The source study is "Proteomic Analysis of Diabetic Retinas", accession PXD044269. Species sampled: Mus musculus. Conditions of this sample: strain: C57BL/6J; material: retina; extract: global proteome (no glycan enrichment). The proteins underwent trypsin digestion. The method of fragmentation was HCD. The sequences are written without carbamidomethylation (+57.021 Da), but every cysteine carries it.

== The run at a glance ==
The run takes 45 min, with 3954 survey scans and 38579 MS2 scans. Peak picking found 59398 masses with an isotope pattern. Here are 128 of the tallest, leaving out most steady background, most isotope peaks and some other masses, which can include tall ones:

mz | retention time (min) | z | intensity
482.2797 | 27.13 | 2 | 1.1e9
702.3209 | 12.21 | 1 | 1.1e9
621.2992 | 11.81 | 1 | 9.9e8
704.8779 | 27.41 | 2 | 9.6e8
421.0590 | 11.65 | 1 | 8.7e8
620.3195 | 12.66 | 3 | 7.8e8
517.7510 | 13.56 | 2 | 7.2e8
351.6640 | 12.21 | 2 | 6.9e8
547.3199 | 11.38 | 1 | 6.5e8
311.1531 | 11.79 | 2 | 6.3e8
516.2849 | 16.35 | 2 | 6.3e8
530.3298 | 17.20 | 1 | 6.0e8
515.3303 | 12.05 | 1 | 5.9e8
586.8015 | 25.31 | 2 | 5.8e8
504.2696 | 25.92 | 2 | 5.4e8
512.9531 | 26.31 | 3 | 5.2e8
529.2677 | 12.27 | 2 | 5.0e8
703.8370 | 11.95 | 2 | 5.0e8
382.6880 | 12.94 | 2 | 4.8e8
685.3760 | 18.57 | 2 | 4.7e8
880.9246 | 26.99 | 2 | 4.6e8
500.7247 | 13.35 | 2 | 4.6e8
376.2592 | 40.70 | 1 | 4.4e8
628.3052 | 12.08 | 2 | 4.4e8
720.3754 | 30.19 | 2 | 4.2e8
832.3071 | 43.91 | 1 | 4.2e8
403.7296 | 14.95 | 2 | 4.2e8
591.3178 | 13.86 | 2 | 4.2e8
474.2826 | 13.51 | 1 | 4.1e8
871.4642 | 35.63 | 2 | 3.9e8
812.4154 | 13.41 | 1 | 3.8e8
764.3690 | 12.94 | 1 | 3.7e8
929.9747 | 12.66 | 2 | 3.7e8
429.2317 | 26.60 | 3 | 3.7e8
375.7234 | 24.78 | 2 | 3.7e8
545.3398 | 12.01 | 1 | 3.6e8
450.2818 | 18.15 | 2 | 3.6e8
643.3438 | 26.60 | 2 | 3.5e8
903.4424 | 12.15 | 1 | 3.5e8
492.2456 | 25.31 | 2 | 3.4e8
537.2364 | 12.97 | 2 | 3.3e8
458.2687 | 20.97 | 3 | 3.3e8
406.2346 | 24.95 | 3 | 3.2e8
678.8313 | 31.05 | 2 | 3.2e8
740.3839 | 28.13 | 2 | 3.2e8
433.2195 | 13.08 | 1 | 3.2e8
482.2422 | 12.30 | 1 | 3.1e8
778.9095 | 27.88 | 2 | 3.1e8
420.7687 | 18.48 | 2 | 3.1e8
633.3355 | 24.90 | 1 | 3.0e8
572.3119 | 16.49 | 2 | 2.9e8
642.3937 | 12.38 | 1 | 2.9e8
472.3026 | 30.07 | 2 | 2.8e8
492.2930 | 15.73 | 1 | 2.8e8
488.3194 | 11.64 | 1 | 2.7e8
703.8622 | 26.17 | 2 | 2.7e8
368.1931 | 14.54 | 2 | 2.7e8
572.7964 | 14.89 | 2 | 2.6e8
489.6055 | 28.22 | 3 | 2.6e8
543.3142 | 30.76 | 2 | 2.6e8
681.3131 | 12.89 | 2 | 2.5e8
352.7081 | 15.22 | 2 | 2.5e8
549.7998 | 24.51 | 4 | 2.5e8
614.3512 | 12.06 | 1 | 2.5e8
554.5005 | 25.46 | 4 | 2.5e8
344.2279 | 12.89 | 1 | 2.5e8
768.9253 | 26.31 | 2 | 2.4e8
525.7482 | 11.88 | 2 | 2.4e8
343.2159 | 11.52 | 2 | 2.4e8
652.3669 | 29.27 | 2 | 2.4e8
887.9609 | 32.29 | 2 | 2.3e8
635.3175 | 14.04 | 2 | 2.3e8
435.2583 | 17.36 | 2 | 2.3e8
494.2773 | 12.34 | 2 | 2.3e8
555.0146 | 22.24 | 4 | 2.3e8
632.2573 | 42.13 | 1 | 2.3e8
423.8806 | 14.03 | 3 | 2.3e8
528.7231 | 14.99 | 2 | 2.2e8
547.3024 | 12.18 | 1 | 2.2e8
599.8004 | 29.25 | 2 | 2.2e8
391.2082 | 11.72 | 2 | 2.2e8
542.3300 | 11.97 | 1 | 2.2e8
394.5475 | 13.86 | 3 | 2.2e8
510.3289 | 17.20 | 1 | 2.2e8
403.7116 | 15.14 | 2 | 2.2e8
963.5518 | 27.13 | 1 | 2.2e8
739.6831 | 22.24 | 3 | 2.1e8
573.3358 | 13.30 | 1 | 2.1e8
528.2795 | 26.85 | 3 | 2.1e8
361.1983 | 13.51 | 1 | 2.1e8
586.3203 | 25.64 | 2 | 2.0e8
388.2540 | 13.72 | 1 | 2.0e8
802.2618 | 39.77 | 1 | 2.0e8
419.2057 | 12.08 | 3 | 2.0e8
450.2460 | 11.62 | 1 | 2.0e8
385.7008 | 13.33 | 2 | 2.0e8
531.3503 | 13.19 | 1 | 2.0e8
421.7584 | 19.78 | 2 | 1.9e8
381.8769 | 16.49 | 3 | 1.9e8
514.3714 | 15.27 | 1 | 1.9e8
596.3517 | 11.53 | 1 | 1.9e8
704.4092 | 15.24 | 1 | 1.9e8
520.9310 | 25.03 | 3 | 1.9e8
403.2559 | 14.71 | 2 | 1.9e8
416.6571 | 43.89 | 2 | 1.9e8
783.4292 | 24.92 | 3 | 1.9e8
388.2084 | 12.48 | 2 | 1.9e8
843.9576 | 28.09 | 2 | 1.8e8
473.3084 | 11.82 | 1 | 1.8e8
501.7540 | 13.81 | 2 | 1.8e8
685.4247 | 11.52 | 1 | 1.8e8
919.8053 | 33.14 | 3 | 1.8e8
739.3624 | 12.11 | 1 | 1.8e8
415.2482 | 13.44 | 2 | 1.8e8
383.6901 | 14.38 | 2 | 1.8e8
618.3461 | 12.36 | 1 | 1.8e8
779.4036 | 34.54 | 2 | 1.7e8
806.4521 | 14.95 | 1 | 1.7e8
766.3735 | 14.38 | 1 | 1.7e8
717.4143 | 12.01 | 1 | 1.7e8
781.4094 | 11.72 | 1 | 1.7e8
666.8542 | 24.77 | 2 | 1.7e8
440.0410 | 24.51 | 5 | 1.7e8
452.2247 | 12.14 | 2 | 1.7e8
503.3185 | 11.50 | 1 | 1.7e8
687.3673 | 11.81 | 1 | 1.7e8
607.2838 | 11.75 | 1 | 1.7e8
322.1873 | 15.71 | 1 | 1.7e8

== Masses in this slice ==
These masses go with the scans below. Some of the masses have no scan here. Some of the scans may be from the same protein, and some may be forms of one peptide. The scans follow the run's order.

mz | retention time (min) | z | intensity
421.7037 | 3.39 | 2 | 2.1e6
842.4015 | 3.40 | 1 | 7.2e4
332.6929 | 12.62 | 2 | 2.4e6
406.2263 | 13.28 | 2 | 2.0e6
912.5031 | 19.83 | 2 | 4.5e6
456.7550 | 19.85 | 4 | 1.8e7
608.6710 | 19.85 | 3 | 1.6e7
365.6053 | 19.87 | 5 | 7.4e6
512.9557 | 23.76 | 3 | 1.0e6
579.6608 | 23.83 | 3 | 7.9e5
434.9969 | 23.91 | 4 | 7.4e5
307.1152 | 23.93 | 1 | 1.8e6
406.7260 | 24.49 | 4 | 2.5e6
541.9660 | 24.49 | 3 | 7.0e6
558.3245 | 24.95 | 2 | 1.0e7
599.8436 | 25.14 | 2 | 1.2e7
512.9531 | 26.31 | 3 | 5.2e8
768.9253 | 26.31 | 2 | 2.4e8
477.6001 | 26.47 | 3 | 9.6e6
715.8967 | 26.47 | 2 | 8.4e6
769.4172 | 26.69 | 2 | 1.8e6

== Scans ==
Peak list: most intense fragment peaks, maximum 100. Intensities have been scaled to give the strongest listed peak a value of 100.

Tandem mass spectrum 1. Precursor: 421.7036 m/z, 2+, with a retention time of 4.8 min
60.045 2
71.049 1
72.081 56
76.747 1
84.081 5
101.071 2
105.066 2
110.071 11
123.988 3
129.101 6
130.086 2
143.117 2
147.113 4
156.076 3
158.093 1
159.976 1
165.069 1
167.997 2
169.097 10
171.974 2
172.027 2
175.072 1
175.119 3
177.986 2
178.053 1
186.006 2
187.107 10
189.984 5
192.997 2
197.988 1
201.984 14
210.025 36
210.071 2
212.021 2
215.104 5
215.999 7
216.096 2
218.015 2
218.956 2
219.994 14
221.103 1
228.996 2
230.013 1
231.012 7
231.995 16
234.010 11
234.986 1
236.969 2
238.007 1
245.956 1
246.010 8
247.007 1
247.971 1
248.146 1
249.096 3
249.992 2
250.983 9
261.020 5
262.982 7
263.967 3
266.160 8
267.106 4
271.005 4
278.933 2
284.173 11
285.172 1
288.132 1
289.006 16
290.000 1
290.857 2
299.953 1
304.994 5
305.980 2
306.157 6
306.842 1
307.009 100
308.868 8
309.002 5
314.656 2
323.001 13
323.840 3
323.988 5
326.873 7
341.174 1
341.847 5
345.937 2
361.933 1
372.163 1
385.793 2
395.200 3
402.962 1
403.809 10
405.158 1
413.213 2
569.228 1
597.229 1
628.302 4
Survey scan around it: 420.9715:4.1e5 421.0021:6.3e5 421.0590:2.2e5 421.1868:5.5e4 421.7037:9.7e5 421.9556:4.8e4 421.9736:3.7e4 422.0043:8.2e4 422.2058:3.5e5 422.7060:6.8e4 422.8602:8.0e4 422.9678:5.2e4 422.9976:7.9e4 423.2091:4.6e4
Leading candidate: VDSQEHK [confident]
Source protein: Beta-crystallin B2 (Crybb2, P62696)
Marked peaks:
ion	m/z
Imm-S	60.045
Imm-V	72.081
Imm-K-NH3	84.081
Imm-Q	101.071
Imm-H	110.071
y1-H2O	129.101
y1-NH3	130.086
y1	147.113
a2	187.107
b2	215.104
y2-H2O	266.160
y2	284.173
y5^2+	314.656
y6^2+	372.163
y3-H2O	395.200
y3	413.213
y5	628.302

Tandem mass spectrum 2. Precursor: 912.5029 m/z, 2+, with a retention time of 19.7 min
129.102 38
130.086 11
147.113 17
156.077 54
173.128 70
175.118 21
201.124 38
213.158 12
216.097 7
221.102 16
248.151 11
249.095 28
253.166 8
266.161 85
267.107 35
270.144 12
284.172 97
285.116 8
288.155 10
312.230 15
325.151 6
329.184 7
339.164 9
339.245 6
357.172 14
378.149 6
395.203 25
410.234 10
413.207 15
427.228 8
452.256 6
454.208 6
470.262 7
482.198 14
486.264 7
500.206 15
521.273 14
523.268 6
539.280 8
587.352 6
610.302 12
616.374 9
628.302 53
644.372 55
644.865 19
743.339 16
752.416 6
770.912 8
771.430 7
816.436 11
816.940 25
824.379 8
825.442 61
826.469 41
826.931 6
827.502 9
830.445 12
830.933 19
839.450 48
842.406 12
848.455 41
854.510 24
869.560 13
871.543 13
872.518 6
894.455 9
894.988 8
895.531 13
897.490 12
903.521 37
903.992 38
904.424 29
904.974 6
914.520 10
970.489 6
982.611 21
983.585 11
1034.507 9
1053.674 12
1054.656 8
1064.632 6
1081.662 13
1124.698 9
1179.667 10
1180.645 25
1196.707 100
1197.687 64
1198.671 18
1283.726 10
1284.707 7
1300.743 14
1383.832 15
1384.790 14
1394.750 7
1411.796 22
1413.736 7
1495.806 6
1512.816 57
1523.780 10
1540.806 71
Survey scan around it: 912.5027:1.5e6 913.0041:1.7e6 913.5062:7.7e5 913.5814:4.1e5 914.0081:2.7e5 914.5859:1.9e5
Relative to scan 1, this peptide measures about 981.60 Da heavier. Shared peaks include scan 1's y1, y2, y3 and y5. Moved by the same mass: scan 1's b2 to 1196.707 (b11 here).
Leading candidate: SLSSLRPIKVDSQEHK [confident]
Source protein: Beta-crystallin B2 (Crybb2, P62696)
Marked peaks:
ion	m/z
y1-H2O	129.102
y1-NH3	130.086
y1	147.113
a2	173.128
b2	201.124
internal-SQ	216.097
y2-H2O	266.161
internal-EH	267.107
b3-H2O	270.144
y2	284.172
b3	288.155
b4-H2O	357.172
y3-H2O	395.203
y3	413.207
b5-H2O	470.262
internal-SQEH	482.198
y4-H2O	523.268
y5-H2O	610.302
a6	616.374
y5	628.302
b6	644.372
y6	743.339
b14^2+	770.912
y7-H2O	824.379
b15-H2O^2+	830.445
b15-NH3^2+	830.933
b15^2+	839.450
y7	842.406
b8	854.510
prec-NH3^2+	903.992
y8	970.489
b9	982.611
a10	1053.674
b10-NH3	1064.632
b10	1081.662
b11-NH3	1179.667
y10	1180.645
b11	1196.707
b12	1283.726
b13-NH3	1394.750
b13	1411.796
b14-NH3	1523.780
b14	1540.806

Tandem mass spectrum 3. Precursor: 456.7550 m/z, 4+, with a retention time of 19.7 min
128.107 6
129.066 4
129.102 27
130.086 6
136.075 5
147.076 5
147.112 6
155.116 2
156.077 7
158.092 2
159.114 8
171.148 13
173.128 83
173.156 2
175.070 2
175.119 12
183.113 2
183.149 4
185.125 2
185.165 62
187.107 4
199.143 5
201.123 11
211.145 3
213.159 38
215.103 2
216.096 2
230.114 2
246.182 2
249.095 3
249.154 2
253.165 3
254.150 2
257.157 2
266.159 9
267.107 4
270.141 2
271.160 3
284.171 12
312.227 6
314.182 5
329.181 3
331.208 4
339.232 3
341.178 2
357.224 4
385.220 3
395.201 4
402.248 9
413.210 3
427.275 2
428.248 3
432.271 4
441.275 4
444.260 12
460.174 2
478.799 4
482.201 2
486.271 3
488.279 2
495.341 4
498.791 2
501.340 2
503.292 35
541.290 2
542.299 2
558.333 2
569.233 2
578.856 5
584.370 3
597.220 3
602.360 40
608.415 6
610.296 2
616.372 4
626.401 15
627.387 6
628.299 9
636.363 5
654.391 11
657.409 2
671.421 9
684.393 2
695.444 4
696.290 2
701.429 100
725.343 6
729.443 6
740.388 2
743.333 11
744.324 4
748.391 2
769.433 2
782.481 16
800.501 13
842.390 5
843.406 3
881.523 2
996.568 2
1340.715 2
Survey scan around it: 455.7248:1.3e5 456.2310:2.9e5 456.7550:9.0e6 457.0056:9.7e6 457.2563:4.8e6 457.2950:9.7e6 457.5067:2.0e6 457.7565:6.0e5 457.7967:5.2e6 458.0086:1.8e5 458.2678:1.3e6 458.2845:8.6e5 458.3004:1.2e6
Same neutral mass as scan 2, at another charge and at about the same time. Recurring here: scan 2's b2, y1, y2, y3, y5, y6 and y7.
Leading candidate: SLSSLRPIKVDSQEHK [confident]
Source protein: Beta-crystallin B2 (Crybb2, P62696)
Marked peaks:
ion	m/z
y1-H2O	129.102
y1-NH3	130.086
y1	147.112
a2	173.128
b2-H2O	183.113
b2	201.123
y2-H2O	266.159
b3-H2O	270.141
y2	284.171
b6-NH3^2+	314.182
internal-SLR	357.224
y3-H2O	395.201
y3	413.210
internal-SQEH	482.201
b5	488.279
internal-RPIK	495.341
y9^2+	542.299
y5-H2O	610.296
y5	628.299
y6	743.333
y7	842.390

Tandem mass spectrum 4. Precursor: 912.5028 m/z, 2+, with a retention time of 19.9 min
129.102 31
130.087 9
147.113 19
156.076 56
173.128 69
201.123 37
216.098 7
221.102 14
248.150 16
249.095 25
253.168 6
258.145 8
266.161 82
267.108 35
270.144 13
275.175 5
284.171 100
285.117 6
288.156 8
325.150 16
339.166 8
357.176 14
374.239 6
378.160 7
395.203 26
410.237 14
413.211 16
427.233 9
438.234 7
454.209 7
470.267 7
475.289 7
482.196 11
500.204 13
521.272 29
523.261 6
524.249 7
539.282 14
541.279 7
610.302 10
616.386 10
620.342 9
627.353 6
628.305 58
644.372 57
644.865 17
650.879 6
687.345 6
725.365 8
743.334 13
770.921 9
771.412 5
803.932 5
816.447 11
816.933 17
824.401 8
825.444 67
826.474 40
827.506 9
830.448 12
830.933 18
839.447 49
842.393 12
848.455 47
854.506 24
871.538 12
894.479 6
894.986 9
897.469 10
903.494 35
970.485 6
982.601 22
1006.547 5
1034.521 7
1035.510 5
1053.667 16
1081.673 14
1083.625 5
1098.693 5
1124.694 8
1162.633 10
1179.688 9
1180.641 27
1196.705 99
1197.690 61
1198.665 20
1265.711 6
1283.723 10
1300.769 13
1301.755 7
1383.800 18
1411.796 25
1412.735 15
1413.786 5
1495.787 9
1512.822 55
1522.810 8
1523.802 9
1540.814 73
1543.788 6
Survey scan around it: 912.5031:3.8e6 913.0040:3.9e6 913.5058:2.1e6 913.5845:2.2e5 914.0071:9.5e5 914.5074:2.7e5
The same neutral mass as scan 3, at another charge and at about the same time. Recurring here: scan 3's b2, y1, y2, y3, y5, y6 and y7.
Leading candidate: SLSSLRPIKVDSQEHK [confident]
Source protein: Beta-crystallin B2 (Crybb2, P62696)
Marked peaks:
ion	m/z
y1-H2O	129.102
y1-NH3	130.087
y1	147.113
a2	173.128
b2	201.123
internal-SQ	216.098
y2-H2O	266.161
internal-EH	267.108
b3-H2O	270.144
y2	284.171
b3	288.156
b4-H2O	357.176
y3-H2O	395.203
y3	413.211
b5-H2O	470.267
internal-SQEH	482.196
y4-H2O	523.261
y4-NH3	524.249
y4	541.279
y5-H2O	610.302
b6-NH3	627.353
y5	628.305
b6	644.372
y6	743.334
b14^2+	770.921
y14-NH3^2+	803.932
y7-H2O	824.401
b15-H2O^2+	830.448
b15-NH3^2+	830.933
b15^2+	839.447
y7	842.393
b8	854.506
prec-H2O^2+	903.494
y8	970.485
b9	982.601
b10	1081.673
y10-H2O	1162.633
b11-NH3	1179.688
y10	1180.641
b11	1196.705
b12-H2O	1265.711
b12	1283.723
a13	1383.800
b13	1411.796
b14-H2O	1522.810
b14-NH3	1523.802
b14	1540.814

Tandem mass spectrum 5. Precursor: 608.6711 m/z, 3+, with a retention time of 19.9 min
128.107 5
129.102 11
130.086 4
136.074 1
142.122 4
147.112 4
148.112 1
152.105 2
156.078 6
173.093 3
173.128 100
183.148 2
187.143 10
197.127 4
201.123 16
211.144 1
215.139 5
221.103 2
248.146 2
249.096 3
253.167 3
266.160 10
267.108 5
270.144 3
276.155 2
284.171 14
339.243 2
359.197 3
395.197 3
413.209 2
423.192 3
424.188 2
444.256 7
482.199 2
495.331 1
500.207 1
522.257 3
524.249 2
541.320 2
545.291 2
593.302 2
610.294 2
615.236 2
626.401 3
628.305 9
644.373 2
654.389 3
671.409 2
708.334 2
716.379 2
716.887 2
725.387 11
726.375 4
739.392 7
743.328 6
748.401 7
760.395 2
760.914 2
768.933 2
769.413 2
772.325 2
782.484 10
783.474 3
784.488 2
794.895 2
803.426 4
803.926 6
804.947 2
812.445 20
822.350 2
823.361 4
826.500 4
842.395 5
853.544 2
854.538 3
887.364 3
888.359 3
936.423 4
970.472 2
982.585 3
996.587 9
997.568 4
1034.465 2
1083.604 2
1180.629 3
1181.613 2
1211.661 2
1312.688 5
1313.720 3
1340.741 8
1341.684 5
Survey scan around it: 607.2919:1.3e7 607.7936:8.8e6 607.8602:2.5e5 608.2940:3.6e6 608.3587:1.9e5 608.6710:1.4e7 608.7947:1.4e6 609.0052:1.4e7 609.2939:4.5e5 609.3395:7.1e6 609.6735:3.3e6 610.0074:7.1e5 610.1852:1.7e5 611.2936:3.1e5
Same neutral mass as scan 2, at another charge and at about the same time. Shared peaks include scan 2's b6, y1, y2, y3, y5, y6, y7 and y10.
Leading candidate: SLSSLRPIKVDSQEHK [confident]
Source protein: Beta-crystallin B2 (Crybb2, P62696)
Marked peaks:
ion	m/z
y1-H2O	129.102
y1-NH3	130.086
y1	147.112
a2	173.128
internal-PI-CO	183.148
b2	201.123
internal-PI	211.144
internal-EH-H2O	249.096
y2-H2O	266.160
internal-EH	267.108
b3-H2O	270.144
y2	284.171
y3-H2O	395.197
y3	413.209
internal-SSLR	444.256
internal-SQEH	482.199
y4-NH3	524.249
y5-H2O	610.294
y5	628.305
b6	644.373
y12-NH3^2+	716.887
y6	743.328
y13^2+	768.933
y14-H2O^2+	803.426
y14-NH3^2+	803.926
y14^2+	812.445
y7	842.395
y10	1180.629

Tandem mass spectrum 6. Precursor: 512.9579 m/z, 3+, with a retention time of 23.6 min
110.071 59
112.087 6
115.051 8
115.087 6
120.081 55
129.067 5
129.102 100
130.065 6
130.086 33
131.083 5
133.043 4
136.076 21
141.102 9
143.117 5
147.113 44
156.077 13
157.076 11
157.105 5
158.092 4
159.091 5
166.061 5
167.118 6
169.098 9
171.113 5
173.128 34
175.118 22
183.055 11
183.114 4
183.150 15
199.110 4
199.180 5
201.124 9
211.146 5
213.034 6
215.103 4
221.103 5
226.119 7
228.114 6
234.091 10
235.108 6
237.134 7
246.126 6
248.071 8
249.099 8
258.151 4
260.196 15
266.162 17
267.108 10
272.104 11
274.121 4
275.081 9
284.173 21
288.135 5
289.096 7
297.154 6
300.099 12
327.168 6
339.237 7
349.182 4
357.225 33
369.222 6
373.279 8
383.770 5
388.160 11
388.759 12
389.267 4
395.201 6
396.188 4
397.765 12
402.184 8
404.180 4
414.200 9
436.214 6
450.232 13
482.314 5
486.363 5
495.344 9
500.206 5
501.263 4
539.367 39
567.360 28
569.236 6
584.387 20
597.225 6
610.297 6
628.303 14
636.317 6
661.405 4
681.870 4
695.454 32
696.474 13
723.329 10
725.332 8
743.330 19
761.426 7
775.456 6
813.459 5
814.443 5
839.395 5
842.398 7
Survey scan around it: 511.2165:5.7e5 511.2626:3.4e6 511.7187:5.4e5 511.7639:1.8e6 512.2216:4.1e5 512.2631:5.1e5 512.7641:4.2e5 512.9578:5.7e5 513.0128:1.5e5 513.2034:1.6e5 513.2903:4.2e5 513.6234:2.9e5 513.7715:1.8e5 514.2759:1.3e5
Against scan 3, the neutral mass is about 287.14 Da lighter. Shared peaks include that scan's b2, y1, y2, y5, y6 and y7.
Leading candidate: SLRPIKVDSQEHK [probable]
Source protein: Beta-crystallin B2 (Crybb2, P62696)
Marked peaks:
ion	m/z
Imm-H	110.071
Imm-R-NH3	112.087
y1-H2O	129.102
y1-NH3	130.086
y1	147.113
a2	173.128
b2-H2O	183.114
b2	201.124
y2-H2O	266.162
y2	284.173
internal-PIK	339.237
b3	357.225
b7-H2O^2+	388.759
y3-H2O	395.201
y3-NH3	396.188
b7^2+	397.765
a5	539.367
b5	567.360
y5-H2O	610.297
y5	628.303
b6	695.454
y6	743.330
y7	842.398

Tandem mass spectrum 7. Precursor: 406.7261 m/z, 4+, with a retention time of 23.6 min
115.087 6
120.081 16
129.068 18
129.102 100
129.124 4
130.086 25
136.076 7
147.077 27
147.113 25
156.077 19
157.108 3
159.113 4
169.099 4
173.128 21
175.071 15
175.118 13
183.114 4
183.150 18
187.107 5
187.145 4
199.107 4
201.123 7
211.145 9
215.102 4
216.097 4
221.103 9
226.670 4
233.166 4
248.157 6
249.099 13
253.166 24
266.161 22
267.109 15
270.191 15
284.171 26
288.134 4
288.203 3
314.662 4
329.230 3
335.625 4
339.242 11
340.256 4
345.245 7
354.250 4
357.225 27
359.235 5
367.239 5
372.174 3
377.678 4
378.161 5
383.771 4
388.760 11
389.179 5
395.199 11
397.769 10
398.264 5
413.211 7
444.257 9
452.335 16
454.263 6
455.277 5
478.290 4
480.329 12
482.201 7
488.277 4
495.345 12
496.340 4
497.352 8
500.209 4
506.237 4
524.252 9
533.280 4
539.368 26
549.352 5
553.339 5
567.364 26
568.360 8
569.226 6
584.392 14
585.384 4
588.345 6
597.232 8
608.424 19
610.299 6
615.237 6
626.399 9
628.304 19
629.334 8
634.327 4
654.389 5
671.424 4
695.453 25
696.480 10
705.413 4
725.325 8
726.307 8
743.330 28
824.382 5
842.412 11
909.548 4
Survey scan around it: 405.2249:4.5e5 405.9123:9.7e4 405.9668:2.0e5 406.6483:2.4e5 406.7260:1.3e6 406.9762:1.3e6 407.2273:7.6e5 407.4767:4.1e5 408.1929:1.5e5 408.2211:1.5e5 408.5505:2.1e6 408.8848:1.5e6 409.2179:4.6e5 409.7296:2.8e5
Against scan 6, this peptide measures about 87.02 Da heavier. Recurring here: that scan's y1, y2, y5, y6 and y7. Shifted by that mass: that scan's b3 to 444.257 (b4 here), b5 to 654.389 (b6 here).
Leading candidate: SSLRPIKVDSQEHK [confident]
Source protein: Beta-crystallin B2 (Crybb2, P62696)
Marked peaks:
ion	m/z
y1-H2O	129.102
y1-NH3	130.086
a2	147.077
y1	147.113
b2	175.071
y2-H2O	266.161
y2	284.171
internal-PIK	339.242
internal-SLR	357.225
y6^2+	372.174
y3-H2O	395.199
y3	413.211
b4	444.257
internal-LRPI	480.329
internal-SQEH	482.201
y4-NH3	524.252
y9-H2O^2+	533.280
y5-H2O	610.299
a6	626.399
y5	628.304
b6	654.389
y6-H2O	725.325
y6-NH3	726.307
y6	743.330
y7-H2O	824.382
y7	842.412

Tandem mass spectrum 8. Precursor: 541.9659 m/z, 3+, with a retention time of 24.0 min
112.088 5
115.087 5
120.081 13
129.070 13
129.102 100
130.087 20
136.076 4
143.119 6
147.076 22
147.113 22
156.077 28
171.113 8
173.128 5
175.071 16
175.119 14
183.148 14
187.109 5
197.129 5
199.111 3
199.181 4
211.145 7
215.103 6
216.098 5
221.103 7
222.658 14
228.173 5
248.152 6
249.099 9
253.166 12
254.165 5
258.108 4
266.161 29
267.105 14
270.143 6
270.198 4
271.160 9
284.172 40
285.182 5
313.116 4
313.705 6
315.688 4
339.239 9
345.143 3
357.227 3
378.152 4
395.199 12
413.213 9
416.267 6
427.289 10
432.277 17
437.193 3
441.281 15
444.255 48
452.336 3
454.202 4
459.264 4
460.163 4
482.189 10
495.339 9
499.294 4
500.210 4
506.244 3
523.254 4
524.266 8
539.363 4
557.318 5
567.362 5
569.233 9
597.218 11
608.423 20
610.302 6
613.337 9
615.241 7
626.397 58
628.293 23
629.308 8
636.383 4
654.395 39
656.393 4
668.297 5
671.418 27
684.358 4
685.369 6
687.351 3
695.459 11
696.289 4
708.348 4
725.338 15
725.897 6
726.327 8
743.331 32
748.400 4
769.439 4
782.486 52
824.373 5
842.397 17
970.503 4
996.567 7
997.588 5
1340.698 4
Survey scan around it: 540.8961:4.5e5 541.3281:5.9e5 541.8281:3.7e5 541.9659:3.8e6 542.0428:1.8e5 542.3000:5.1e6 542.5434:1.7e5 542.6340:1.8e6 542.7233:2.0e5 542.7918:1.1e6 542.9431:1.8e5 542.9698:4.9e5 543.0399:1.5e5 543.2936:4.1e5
Same neutral mass as scan 7, at another charge and at about the same time. Shared peaks include scan 7's b2, b4, b6, y1, y2, y3, y6 and y7.
Leading candidate: SSLRPIKVDSQEHK [confident]
Source protein: Beta-crystallin B2 (Crybb2, P62696)
Marked peaks:
ion	m/z
Imm-R-NH3	112.088
y1-H2O	129.102
y1-NH3	130.087
a2	147.076
y1	147.113
b2	175.071
y2-H2O	266.161
b3-H2O	270.143
b5^2+	271.160
y2	284.172
internal-PIK	339.239
internal-SQE	345.143
y3-H2O	395.199
y3	413.213
b8-H2O^2+	432.277
b8^2+	441.281
b4	444.255
internal-DSQE	460.163
internal-RPIK	495.339
y4-H2O	523.254
y5-H2O	610.302
a6	626.397
b6-H2O	636.383
b6	654.395
y6	743.331
b7	782.486
y7	842.397
y8	970.503
b9	996.567
b12	1340.698

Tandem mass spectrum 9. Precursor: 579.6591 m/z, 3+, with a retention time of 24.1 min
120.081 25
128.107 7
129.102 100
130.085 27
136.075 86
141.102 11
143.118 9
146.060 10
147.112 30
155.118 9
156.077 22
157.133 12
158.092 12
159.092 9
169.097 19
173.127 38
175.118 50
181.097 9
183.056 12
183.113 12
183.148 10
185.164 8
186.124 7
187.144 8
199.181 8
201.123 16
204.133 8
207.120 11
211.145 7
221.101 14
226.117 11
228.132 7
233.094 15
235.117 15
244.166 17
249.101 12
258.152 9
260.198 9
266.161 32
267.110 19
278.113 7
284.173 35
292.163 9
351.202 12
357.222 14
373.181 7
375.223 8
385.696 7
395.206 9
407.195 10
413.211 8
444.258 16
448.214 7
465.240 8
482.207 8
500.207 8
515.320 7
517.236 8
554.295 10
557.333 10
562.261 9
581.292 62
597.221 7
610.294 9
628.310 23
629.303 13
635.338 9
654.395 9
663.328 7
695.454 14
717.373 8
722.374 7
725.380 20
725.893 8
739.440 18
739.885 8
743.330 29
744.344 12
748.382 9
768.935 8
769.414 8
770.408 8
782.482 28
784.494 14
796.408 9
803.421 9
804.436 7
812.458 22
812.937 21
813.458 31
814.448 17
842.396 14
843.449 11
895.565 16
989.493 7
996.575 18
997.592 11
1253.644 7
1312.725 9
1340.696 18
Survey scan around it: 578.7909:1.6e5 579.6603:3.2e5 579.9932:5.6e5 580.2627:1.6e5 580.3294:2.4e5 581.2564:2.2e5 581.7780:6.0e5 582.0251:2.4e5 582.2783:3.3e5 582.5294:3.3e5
Against scan 3, this peptide measures about 87.04 Da lighter. The peaks in common include scan 3's y1, y2, y3, y5, y6 and y7.
Leading candidate: LSSLRPIKVDSQEHK [confident]
Source protein: Beta-crystallin B2 (Crybb2, P62696)
Marked peaks:
ion	m/z
y1-H2O	129.102
y1-NH3	130.085
y1	147.112
a2	173.127
b2-H2O	183.113
b2	201.123
y2-H2O	266.161
y2	284.173
internal-SLR	357.222
y3-H2O	395.206
y3	413.211
internal-SSLR	444.258
b5	557.333
y5-H2O	610.294
y5	628.310
b6	654.395
y6	743.330
y13^2+	768.935
y14^2+	812.458
y7	842.396
b8	895.565

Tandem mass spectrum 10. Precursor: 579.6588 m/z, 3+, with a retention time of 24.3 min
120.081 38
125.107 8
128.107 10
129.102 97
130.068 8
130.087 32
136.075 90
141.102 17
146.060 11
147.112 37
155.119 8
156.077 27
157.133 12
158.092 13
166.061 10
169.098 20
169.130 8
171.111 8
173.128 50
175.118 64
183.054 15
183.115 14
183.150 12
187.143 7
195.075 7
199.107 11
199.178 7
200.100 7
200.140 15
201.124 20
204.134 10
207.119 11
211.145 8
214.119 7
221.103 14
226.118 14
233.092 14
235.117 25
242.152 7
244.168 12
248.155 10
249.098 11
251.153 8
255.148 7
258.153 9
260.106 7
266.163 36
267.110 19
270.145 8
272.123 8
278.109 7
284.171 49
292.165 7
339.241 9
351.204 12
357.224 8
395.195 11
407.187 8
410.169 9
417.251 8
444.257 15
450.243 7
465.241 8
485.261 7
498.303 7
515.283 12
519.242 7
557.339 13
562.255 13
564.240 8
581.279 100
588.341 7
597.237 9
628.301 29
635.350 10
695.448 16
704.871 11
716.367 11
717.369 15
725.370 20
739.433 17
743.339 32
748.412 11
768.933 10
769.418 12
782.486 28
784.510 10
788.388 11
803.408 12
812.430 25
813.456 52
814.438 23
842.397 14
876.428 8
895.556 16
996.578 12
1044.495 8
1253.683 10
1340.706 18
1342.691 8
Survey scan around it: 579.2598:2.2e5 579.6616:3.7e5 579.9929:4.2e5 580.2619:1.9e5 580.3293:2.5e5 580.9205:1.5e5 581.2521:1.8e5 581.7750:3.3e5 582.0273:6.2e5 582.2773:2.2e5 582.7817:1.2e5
The same precursor as scan 9 and at about the same time. Shared peaks include scan 9's b5, b8, y1, y2, y5, y6, y7 and y13^2+.
Leading candidate: LSSLRPIKVDSQEHK [confident]
Source protein: Beta-crystallin B2 (Crybb2, P62696)
Marked peaks:
ion	m/z
y1-H2O	129.102
y1-NH3	130.087
y1	147.112
a2	173.128
b2-H2O	183.115
b2	201.124
b3-H2O	270.145
y2	284.171
internal-PIK	339.241
internal-SLR	357.224
internal-SSLR	444.257
b5	557.339
y5	628.301
y6	743.339
y13^2+	768.933
y14^2+	812.430
y7	842.397
b8	895.556

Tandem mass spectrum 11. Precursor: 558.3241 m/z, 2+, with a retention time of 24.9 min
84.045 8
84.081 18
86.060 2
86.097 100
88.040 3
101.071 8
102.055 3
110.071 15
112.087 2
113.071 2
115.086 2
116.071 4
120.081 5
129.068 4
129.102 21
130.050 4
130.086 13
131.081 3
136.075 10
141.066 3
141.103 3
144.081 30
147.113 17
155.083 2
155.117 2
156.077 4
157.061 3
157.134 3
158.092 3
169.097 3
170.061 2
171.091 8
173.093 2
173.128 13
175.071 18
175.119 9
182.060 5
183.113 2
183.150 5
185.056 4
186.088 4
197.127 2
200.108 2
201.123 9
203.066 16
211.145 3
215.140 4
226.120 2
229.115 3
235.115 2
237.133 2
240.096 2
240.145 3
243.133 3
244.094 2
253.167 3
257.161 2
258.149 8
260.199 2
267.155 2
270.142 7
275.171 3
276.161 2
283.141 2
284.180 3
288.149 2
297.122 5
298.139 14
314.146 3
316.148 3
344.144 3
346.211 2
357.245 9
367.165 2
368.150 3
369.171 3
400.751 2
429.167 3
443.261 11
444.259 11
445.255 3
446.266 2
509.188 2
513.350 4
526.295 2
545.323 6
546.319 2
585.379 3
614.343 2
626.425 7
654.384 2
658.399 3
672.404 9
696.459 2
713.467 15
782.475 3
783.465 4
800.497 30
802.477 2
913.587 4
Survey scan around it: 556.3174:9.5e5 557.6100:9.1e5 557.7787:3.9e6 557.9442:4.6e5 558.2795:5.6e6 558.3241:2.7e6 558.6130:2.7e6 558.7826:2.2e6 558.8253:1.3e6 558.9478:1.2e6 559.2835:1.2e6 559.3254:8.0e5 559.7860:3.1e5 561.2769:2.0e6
Leading candidate: DSLSSLRPIK [confident]
Source protein: Beta-crystallin B2 (Crybb2, P62696)
Marked peaks:
ion	m/z
Imm-K-NH3	84.081
Imm-L/I	86.097
a1	88.040
Imm-R-NH3	112.087
y1-H2O	129.102
y1-NH3	130.086
y1	147.113
internal-SL-CO	173.128
a2	175.071
internal-SL-H2O	183.113
internal-PI-CO	183.150
b2-H2O	185.056
internal-SL	201.123
b2	203.066
internal-PI	211.145
y2	260.199
b3-H2O	298.139
b3	316.148
y3	357.245
y7^2+	400.751
internal-SSLR	444.259
y4	513.350
y5	626.425
y6	713.467
y7-NH3	783.465
y7	800.497
y8	913.587

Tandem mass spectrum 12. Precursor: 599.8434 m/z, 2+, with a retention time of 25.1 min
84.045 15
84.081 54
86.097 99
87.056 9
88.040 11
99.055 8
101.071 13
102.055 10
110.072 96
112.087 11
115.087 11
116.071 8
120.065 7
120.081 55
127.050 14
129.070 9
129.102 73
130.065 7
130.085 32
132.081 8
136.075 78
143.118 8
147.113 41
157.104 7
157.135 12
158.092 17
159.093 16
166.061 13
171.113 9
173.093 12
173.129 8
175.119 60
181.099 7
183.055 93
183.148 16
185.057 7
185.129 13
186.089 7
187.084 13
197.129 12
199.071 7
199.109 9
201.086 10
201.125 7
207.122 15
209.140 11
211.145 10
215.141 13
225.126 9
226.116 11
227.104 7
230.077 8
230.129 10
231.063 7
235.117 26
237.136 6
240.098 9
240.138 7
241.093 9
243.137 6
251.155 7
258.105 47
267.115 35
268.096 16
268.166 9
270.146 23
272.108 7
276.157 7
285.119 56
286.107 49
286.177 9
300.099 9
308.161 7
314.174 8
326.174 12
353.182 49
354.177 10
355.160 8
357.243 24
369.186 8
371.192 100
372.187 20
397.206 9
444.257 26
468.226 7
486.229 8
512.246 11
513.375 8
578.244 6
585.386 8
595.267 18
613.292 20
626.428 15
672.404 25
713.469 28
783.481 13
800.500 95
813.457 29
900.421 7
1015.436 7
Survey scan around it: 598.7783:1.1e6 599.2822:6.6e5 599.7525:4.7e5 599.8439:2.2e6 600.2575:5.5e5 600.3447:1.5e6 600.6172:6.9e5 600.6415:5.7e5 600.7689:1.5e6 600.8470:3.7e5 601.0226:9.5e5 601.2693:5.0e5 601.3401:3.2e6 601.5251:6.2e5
Relative to scan 11, the neutral mass is about 83.04 Da heavier. Recurring here: that scan's y1, y3, y5, y6 and y7. Shifted by that mass: that scan's b2 to 286.107 (b3 here).
Leading candidate: TD[Dehydrated]SLSSLRPIK [possible] / T[Dehydrated]DSLSSLRPIK [unlikely] / TDS[Dehydrated]LSSLRPIK [unlikely]
The peaks do not settle the modification site.
Source protein: Beta-crystallin B2 (Crybb2, P62696)
Marked peaks under the best match:
ion	m/z
Imm-K-NH3	84.081
Imm-L/I	86.097
Imm-R-NH3	112.087
y1-H2O	129.102
y1-NH3	130.085
y1	147.113
b2	199.071
a3	258.105
b3-H2O	268.096
b3	286.107
y3	357.243
internal-SSLR	444.257
b5	486.229
y5	626.428
y6	713.469
y7-NH3	783.481
y7	800.500

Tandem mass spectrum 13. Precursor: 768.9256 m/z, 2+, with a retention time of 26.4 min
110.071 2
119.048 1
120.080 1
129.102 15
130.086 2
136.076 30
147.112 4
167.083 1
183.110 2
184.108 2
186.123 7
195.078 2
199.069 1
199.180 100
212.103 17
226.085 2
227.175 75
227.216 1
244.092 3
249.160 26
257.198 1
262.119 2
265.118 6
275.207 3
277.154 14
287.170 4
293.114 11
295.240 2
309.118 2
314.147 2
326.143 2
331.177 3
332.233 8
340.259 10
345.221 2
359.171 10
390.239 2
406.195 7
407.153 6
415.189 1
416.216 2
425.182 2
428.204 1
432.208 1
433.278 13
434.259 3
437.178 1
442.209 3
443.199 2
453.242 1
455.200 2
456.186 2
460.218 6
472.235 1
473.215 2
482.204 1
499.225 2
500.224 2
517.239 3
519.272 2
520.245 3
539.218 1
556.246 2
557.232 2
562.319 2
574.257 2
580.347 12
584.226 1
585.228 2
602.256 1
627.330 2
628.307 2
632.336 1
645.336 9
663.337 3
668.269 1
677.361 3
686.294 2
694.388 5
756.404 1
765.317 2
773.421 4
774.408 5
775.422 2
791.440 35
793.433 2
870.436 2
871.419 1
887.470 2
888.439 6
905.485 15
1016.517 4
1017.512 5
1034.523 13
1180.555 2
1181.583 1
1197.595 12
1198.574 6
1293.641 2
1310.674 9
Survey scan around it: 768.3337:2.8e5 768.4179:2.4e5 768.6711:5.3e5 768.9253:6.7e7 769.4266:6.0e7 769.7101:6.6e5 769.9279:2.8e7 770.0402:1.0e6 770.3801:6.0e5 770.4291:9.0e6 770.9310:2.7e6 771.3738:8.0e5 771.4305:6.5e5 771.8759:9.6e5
Leading candidate: IILYENPNFTGKK [confident]
Source protein: Beta-crystallin B2 (Crybb2, P62696)
Marked peaks:
ion	m/z
Imm-F	120.080
y1-H2O	129.102
y1-NH3	130.086
Imm-Y	136.076
y1	147.112
internal-NP-CO	184.108
internal-GK	186.123
a2	199.180
internal-NP	212.103
b2	227.175
internal-EN	244.092
internal-LY-CO	249.160
y2-H2O	257.198
internal-NF	262.119
internal-YE-CO	265.118
y2	275.207
internal-LY	277.154
internal-TGK	287.170
internal-YE	293.114
internal-NPN	326.143
y3	332.233
b3	340.259
internal-PNF	359.171
internal-ILY	390.239
internal-LYE	406.195
internal-YEN	407.153
y4	433.278
y8^2+	453.242
internal-PNFT	460.218
internal-NPNF	473.215
internal-PNFTG	517.239
y5	580.347
internal-PNFTGK	645.336
y6-NH3	677.361
y6	694.388
y7-H2O	773.421
y7-NH3	774.408
y7	791.440
y8-H2O	887.470
y8	905.485
y9-H2O	1016.517
y9-NH3	1017.512
y9	1034.523
y10-NH3	1180.555
y10	1197.595
y11-NH3	1293.641
y11	1310.674

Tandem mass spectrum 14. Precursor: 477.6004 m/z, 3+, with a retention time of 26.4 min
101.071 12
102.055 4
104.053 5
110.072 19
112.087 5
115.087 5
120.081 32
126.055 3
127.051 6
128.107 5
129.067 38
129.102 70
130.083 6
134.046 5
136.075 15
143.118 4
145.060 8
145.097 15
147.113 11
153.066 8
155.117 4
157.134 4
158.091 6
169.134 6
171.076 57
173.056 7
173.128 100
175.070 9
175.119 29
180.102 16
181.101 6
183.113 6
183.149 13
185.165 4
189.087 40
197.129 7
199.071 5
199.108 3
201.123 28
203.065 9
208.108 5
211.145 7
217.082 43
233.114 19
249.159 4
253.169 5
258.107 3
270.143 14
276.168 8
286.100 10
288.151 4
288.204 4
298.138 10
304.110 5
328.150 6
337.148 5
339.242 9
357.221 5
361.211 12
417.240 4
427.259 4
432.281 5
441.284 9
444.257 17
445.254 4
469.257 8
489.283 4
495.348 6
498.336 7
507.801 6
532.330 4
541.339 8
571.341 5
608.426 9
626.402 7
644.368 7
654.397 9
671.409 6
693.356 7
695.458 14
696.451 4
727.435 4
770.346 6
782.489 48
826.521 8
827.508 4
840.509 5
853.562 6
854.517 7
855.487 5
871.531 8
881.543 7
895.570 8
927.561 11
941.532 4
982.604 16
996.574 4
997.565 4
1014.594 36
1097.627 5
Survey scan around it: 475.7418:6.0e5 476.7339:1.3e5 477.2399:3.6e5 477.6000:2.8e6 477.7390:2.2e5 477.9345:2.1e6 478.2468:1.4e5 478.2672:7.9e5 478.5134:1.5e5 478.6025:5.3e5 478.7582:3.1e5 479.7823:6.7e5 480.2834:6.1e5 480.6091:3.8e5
Leading candidate: TDSLSSLRPIKVD [confident]
Source protein: Beta-crystallin B2 (Crybb2, P62696)
Marked peaks:
ion	m/z
Imm-R-NH3	112.087
y1	134.046
a2	189.087
b2-H2O	199.071
b2	217.082
y2	233.114
b3-H2O	286.100
b3	304.110
y3	361.211
y9^2+	507.801
y5	571.341
y6	727.435
y8	927.561
y9-H2O	996.574
y9-NH3	997.565
y9	1014.594

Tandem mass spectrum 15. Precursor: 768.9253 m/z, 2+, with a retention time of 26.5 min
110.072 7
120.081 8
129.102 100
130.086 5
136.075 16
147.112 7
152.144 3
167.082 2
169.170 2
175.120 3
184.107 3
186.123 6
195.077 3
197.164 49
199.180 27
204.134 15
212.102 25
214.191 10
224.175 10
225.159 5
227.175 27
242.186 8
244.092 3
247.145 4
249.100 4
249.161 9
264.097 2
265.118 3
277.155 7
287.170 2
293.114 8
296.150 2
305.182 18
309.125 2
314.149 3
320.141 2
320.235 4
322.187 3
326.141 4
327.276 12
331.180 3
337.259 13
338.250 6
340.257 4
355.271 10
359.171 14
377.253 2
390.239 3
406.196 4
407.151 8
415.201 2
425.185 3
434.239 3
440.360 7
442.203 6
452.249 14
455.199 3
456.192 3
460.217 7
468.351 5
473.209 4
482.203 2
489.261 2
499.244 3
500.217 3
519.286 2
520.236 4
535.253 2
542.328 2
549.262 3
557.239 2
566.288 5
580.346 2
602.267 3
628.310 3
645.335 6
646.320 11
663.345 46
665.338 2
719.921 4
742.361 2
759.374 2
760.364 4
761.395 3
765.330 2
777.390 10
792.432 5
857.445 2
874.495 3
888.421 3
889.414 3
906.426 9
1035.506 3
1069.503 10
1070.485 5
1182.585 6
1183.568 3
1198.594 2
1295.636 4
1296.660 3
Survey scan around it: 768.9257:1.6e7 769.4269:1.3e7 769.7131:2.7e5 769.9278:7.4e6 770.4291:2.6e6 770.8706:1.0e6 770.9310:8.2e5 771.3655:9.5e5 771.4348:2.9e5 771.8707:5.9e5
Leading candidate: KIILYENPNFTGK [confident]
Source protein: Beta-crystallin B2 (Crybb2, P62696)
Marked peaks:
ion	m/z
Imm-F	120.081
y1-H2O	129.102
y1-NH3	130.086
Imm-Y	136.075
y1	147.112
y2-H2O	186.123
y2	204.134
a2	214.191
b2-H2O	224.175
b2-NH3	225.159
b2	242.186
y3-H2O	287.170
y3	305.182
a3	327.276
b3-H2O	337.259
b3-NH3	338.250
internal-IIL	340.257
b3	355.271
internal-PNF	359.171
internal-ILY	390.239
internal-LYE	406.196
y4-H2O	434.239
a4	440.360
y4	452.249
internal-PNFT	460.217
b4	468.351
internal-LYEN	520.236
y9^2+	535.253
y5-NH3	549.262
y5	566.288
y6-H2O	645.335
y6-NH3	646.320
y6	663.345
y7-H2O	759.374
y7-NH3	760.364
y7	777.390
b7	874.495
y8-H2O	888.421
y8-NH3	889.414
y8	906.426
y9	1069.503
y10	1182.585

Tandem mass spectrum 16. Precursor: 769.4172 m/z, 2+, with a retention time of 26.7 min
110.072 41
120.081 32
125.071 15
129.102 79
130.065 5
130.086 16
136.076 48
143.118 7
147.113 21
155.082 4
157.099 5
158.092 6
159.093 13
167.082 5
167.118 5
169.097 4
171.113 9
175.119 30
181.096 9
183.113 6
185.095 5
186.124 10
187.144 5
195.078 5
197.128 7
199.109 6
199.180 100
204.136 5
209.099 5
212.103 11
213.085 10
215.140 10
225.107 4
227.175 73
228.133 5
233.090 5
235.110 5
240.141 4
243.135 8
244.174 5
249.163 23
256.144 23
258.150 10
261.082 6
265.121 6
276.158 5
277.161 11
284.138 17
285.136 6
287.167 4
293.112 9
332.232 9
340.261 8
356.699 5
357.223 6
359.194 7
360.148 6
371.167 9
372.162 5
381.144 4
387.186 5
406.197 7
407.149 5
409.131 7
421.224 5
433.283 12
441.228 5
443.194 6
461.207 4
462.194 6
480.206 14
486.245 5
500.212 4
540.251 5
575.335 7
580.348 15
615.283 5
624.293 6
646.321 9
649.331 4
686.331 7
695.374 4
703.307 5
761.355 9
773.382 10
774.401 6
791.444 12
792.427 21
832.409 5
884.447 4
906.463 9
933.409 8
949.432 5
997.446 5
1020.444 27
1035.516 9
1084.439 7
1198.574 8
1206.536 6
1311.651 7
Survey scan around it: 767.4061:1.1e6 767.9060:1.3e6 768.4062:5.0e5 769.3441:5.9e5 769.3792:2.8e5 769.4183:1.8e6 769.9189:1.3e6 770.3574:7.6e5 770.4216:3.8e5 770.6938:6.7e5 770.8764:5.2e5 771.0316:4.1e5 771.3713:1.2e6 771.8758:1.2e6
Against scan 13, this peptide measures about 0.98 Da heavier. Shared peaks include that scan's b2, b3, y1, y3, y4 and y5. Moved by the same mass: scan 13's y6 to 695.374, y7 to 792.427, y8 to 906.463, y9 to 1035.516, y10 to 1198.574.
Leading candidate: IILYENPN[Deamidated]FTGKK [probable]
Source protein: Beta-crystallin B2 (Crybb2, P62696)
Marked peaks:
ion	m/z
Imm-F	120.081
y1-H2O	129.102
y1-NH3	130.086
Imm-Y	136.076
y1	147.113
a2	199.180
b2	227.175
y3	332.232
b3	340.261
internal-LYE	406.197
y4	433.283
internal-PN[Deamidated]FT	461.207
y5	580.348
internal-PN[Deamidated]FTGK	646.321
y6	695.374
y7	792.427
y8	906.463
y9	1035.516
y10	1198.574
y11	1311.651

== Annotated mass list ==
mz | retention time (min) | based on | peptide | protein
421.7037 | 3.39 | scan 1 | VDSQEHK | Crybb2
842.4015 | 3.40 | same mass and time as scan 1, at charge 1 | VDSQEHK | Crybb2
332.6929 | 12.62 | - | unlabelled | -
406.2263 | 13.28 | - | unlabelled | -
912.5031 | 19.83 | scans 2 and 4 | SLSSLRPIKVDSQEHK | Crybb2
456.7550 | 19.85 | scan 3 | SLSSLRPIKVDSQEHK | Crybb2
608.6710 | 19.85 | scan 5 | SLSSLRPIKVDSQEHK | Crybb2
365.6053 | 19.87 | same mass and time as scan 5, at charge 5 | SLSSLRPIKVDSQEHK | Crybb2
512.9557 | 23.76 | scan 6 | SLRPIKVDSQEHK | Crybb2
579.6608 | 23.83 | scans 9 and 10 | LSSLRPIKVDSQEHK | Crybb2
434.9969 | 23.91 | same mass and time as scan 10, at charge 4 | LSSLRPIKVDSQEHK | Crybb2
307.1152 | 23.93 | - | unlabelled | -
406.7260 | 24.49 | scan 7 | SSLRPIKVDSQEHK | Crybb2
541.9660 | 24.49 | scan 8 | SSLRPIKVDSQEHK | Crybb2
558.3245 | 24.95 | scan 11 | DSLSSLRPIK | Crybb2
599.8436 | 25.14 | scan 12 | TD[Dehydrated]SLSSLRPIK (site uncertain) | Crybb2
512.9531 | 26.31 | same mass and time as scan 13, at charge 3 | IILYENPNFTGKK | Crybb2
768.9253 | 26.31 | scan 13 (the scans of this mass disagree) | IILYENPNFTGKK | Crybb2
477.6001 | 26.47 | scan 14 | TDSLSSLRPIKVD | Crybb2
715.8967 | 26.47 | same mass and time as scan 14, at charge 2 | TDSLSSLRPIKVD | Crybb2
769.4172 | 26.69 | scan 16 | IILYENPN[Deamidated]FTGKK | Crybb2

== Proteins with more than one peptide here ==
- Scans 1, 2, 3, 4, 5, 6, 7, 8, 9, 10, 11, 12, 13, 14, 15 and 16: 10 peptides of Beta-crystallin B2 (Crybb2, P62696). These scans cover residues 91-121 of its 205 residues.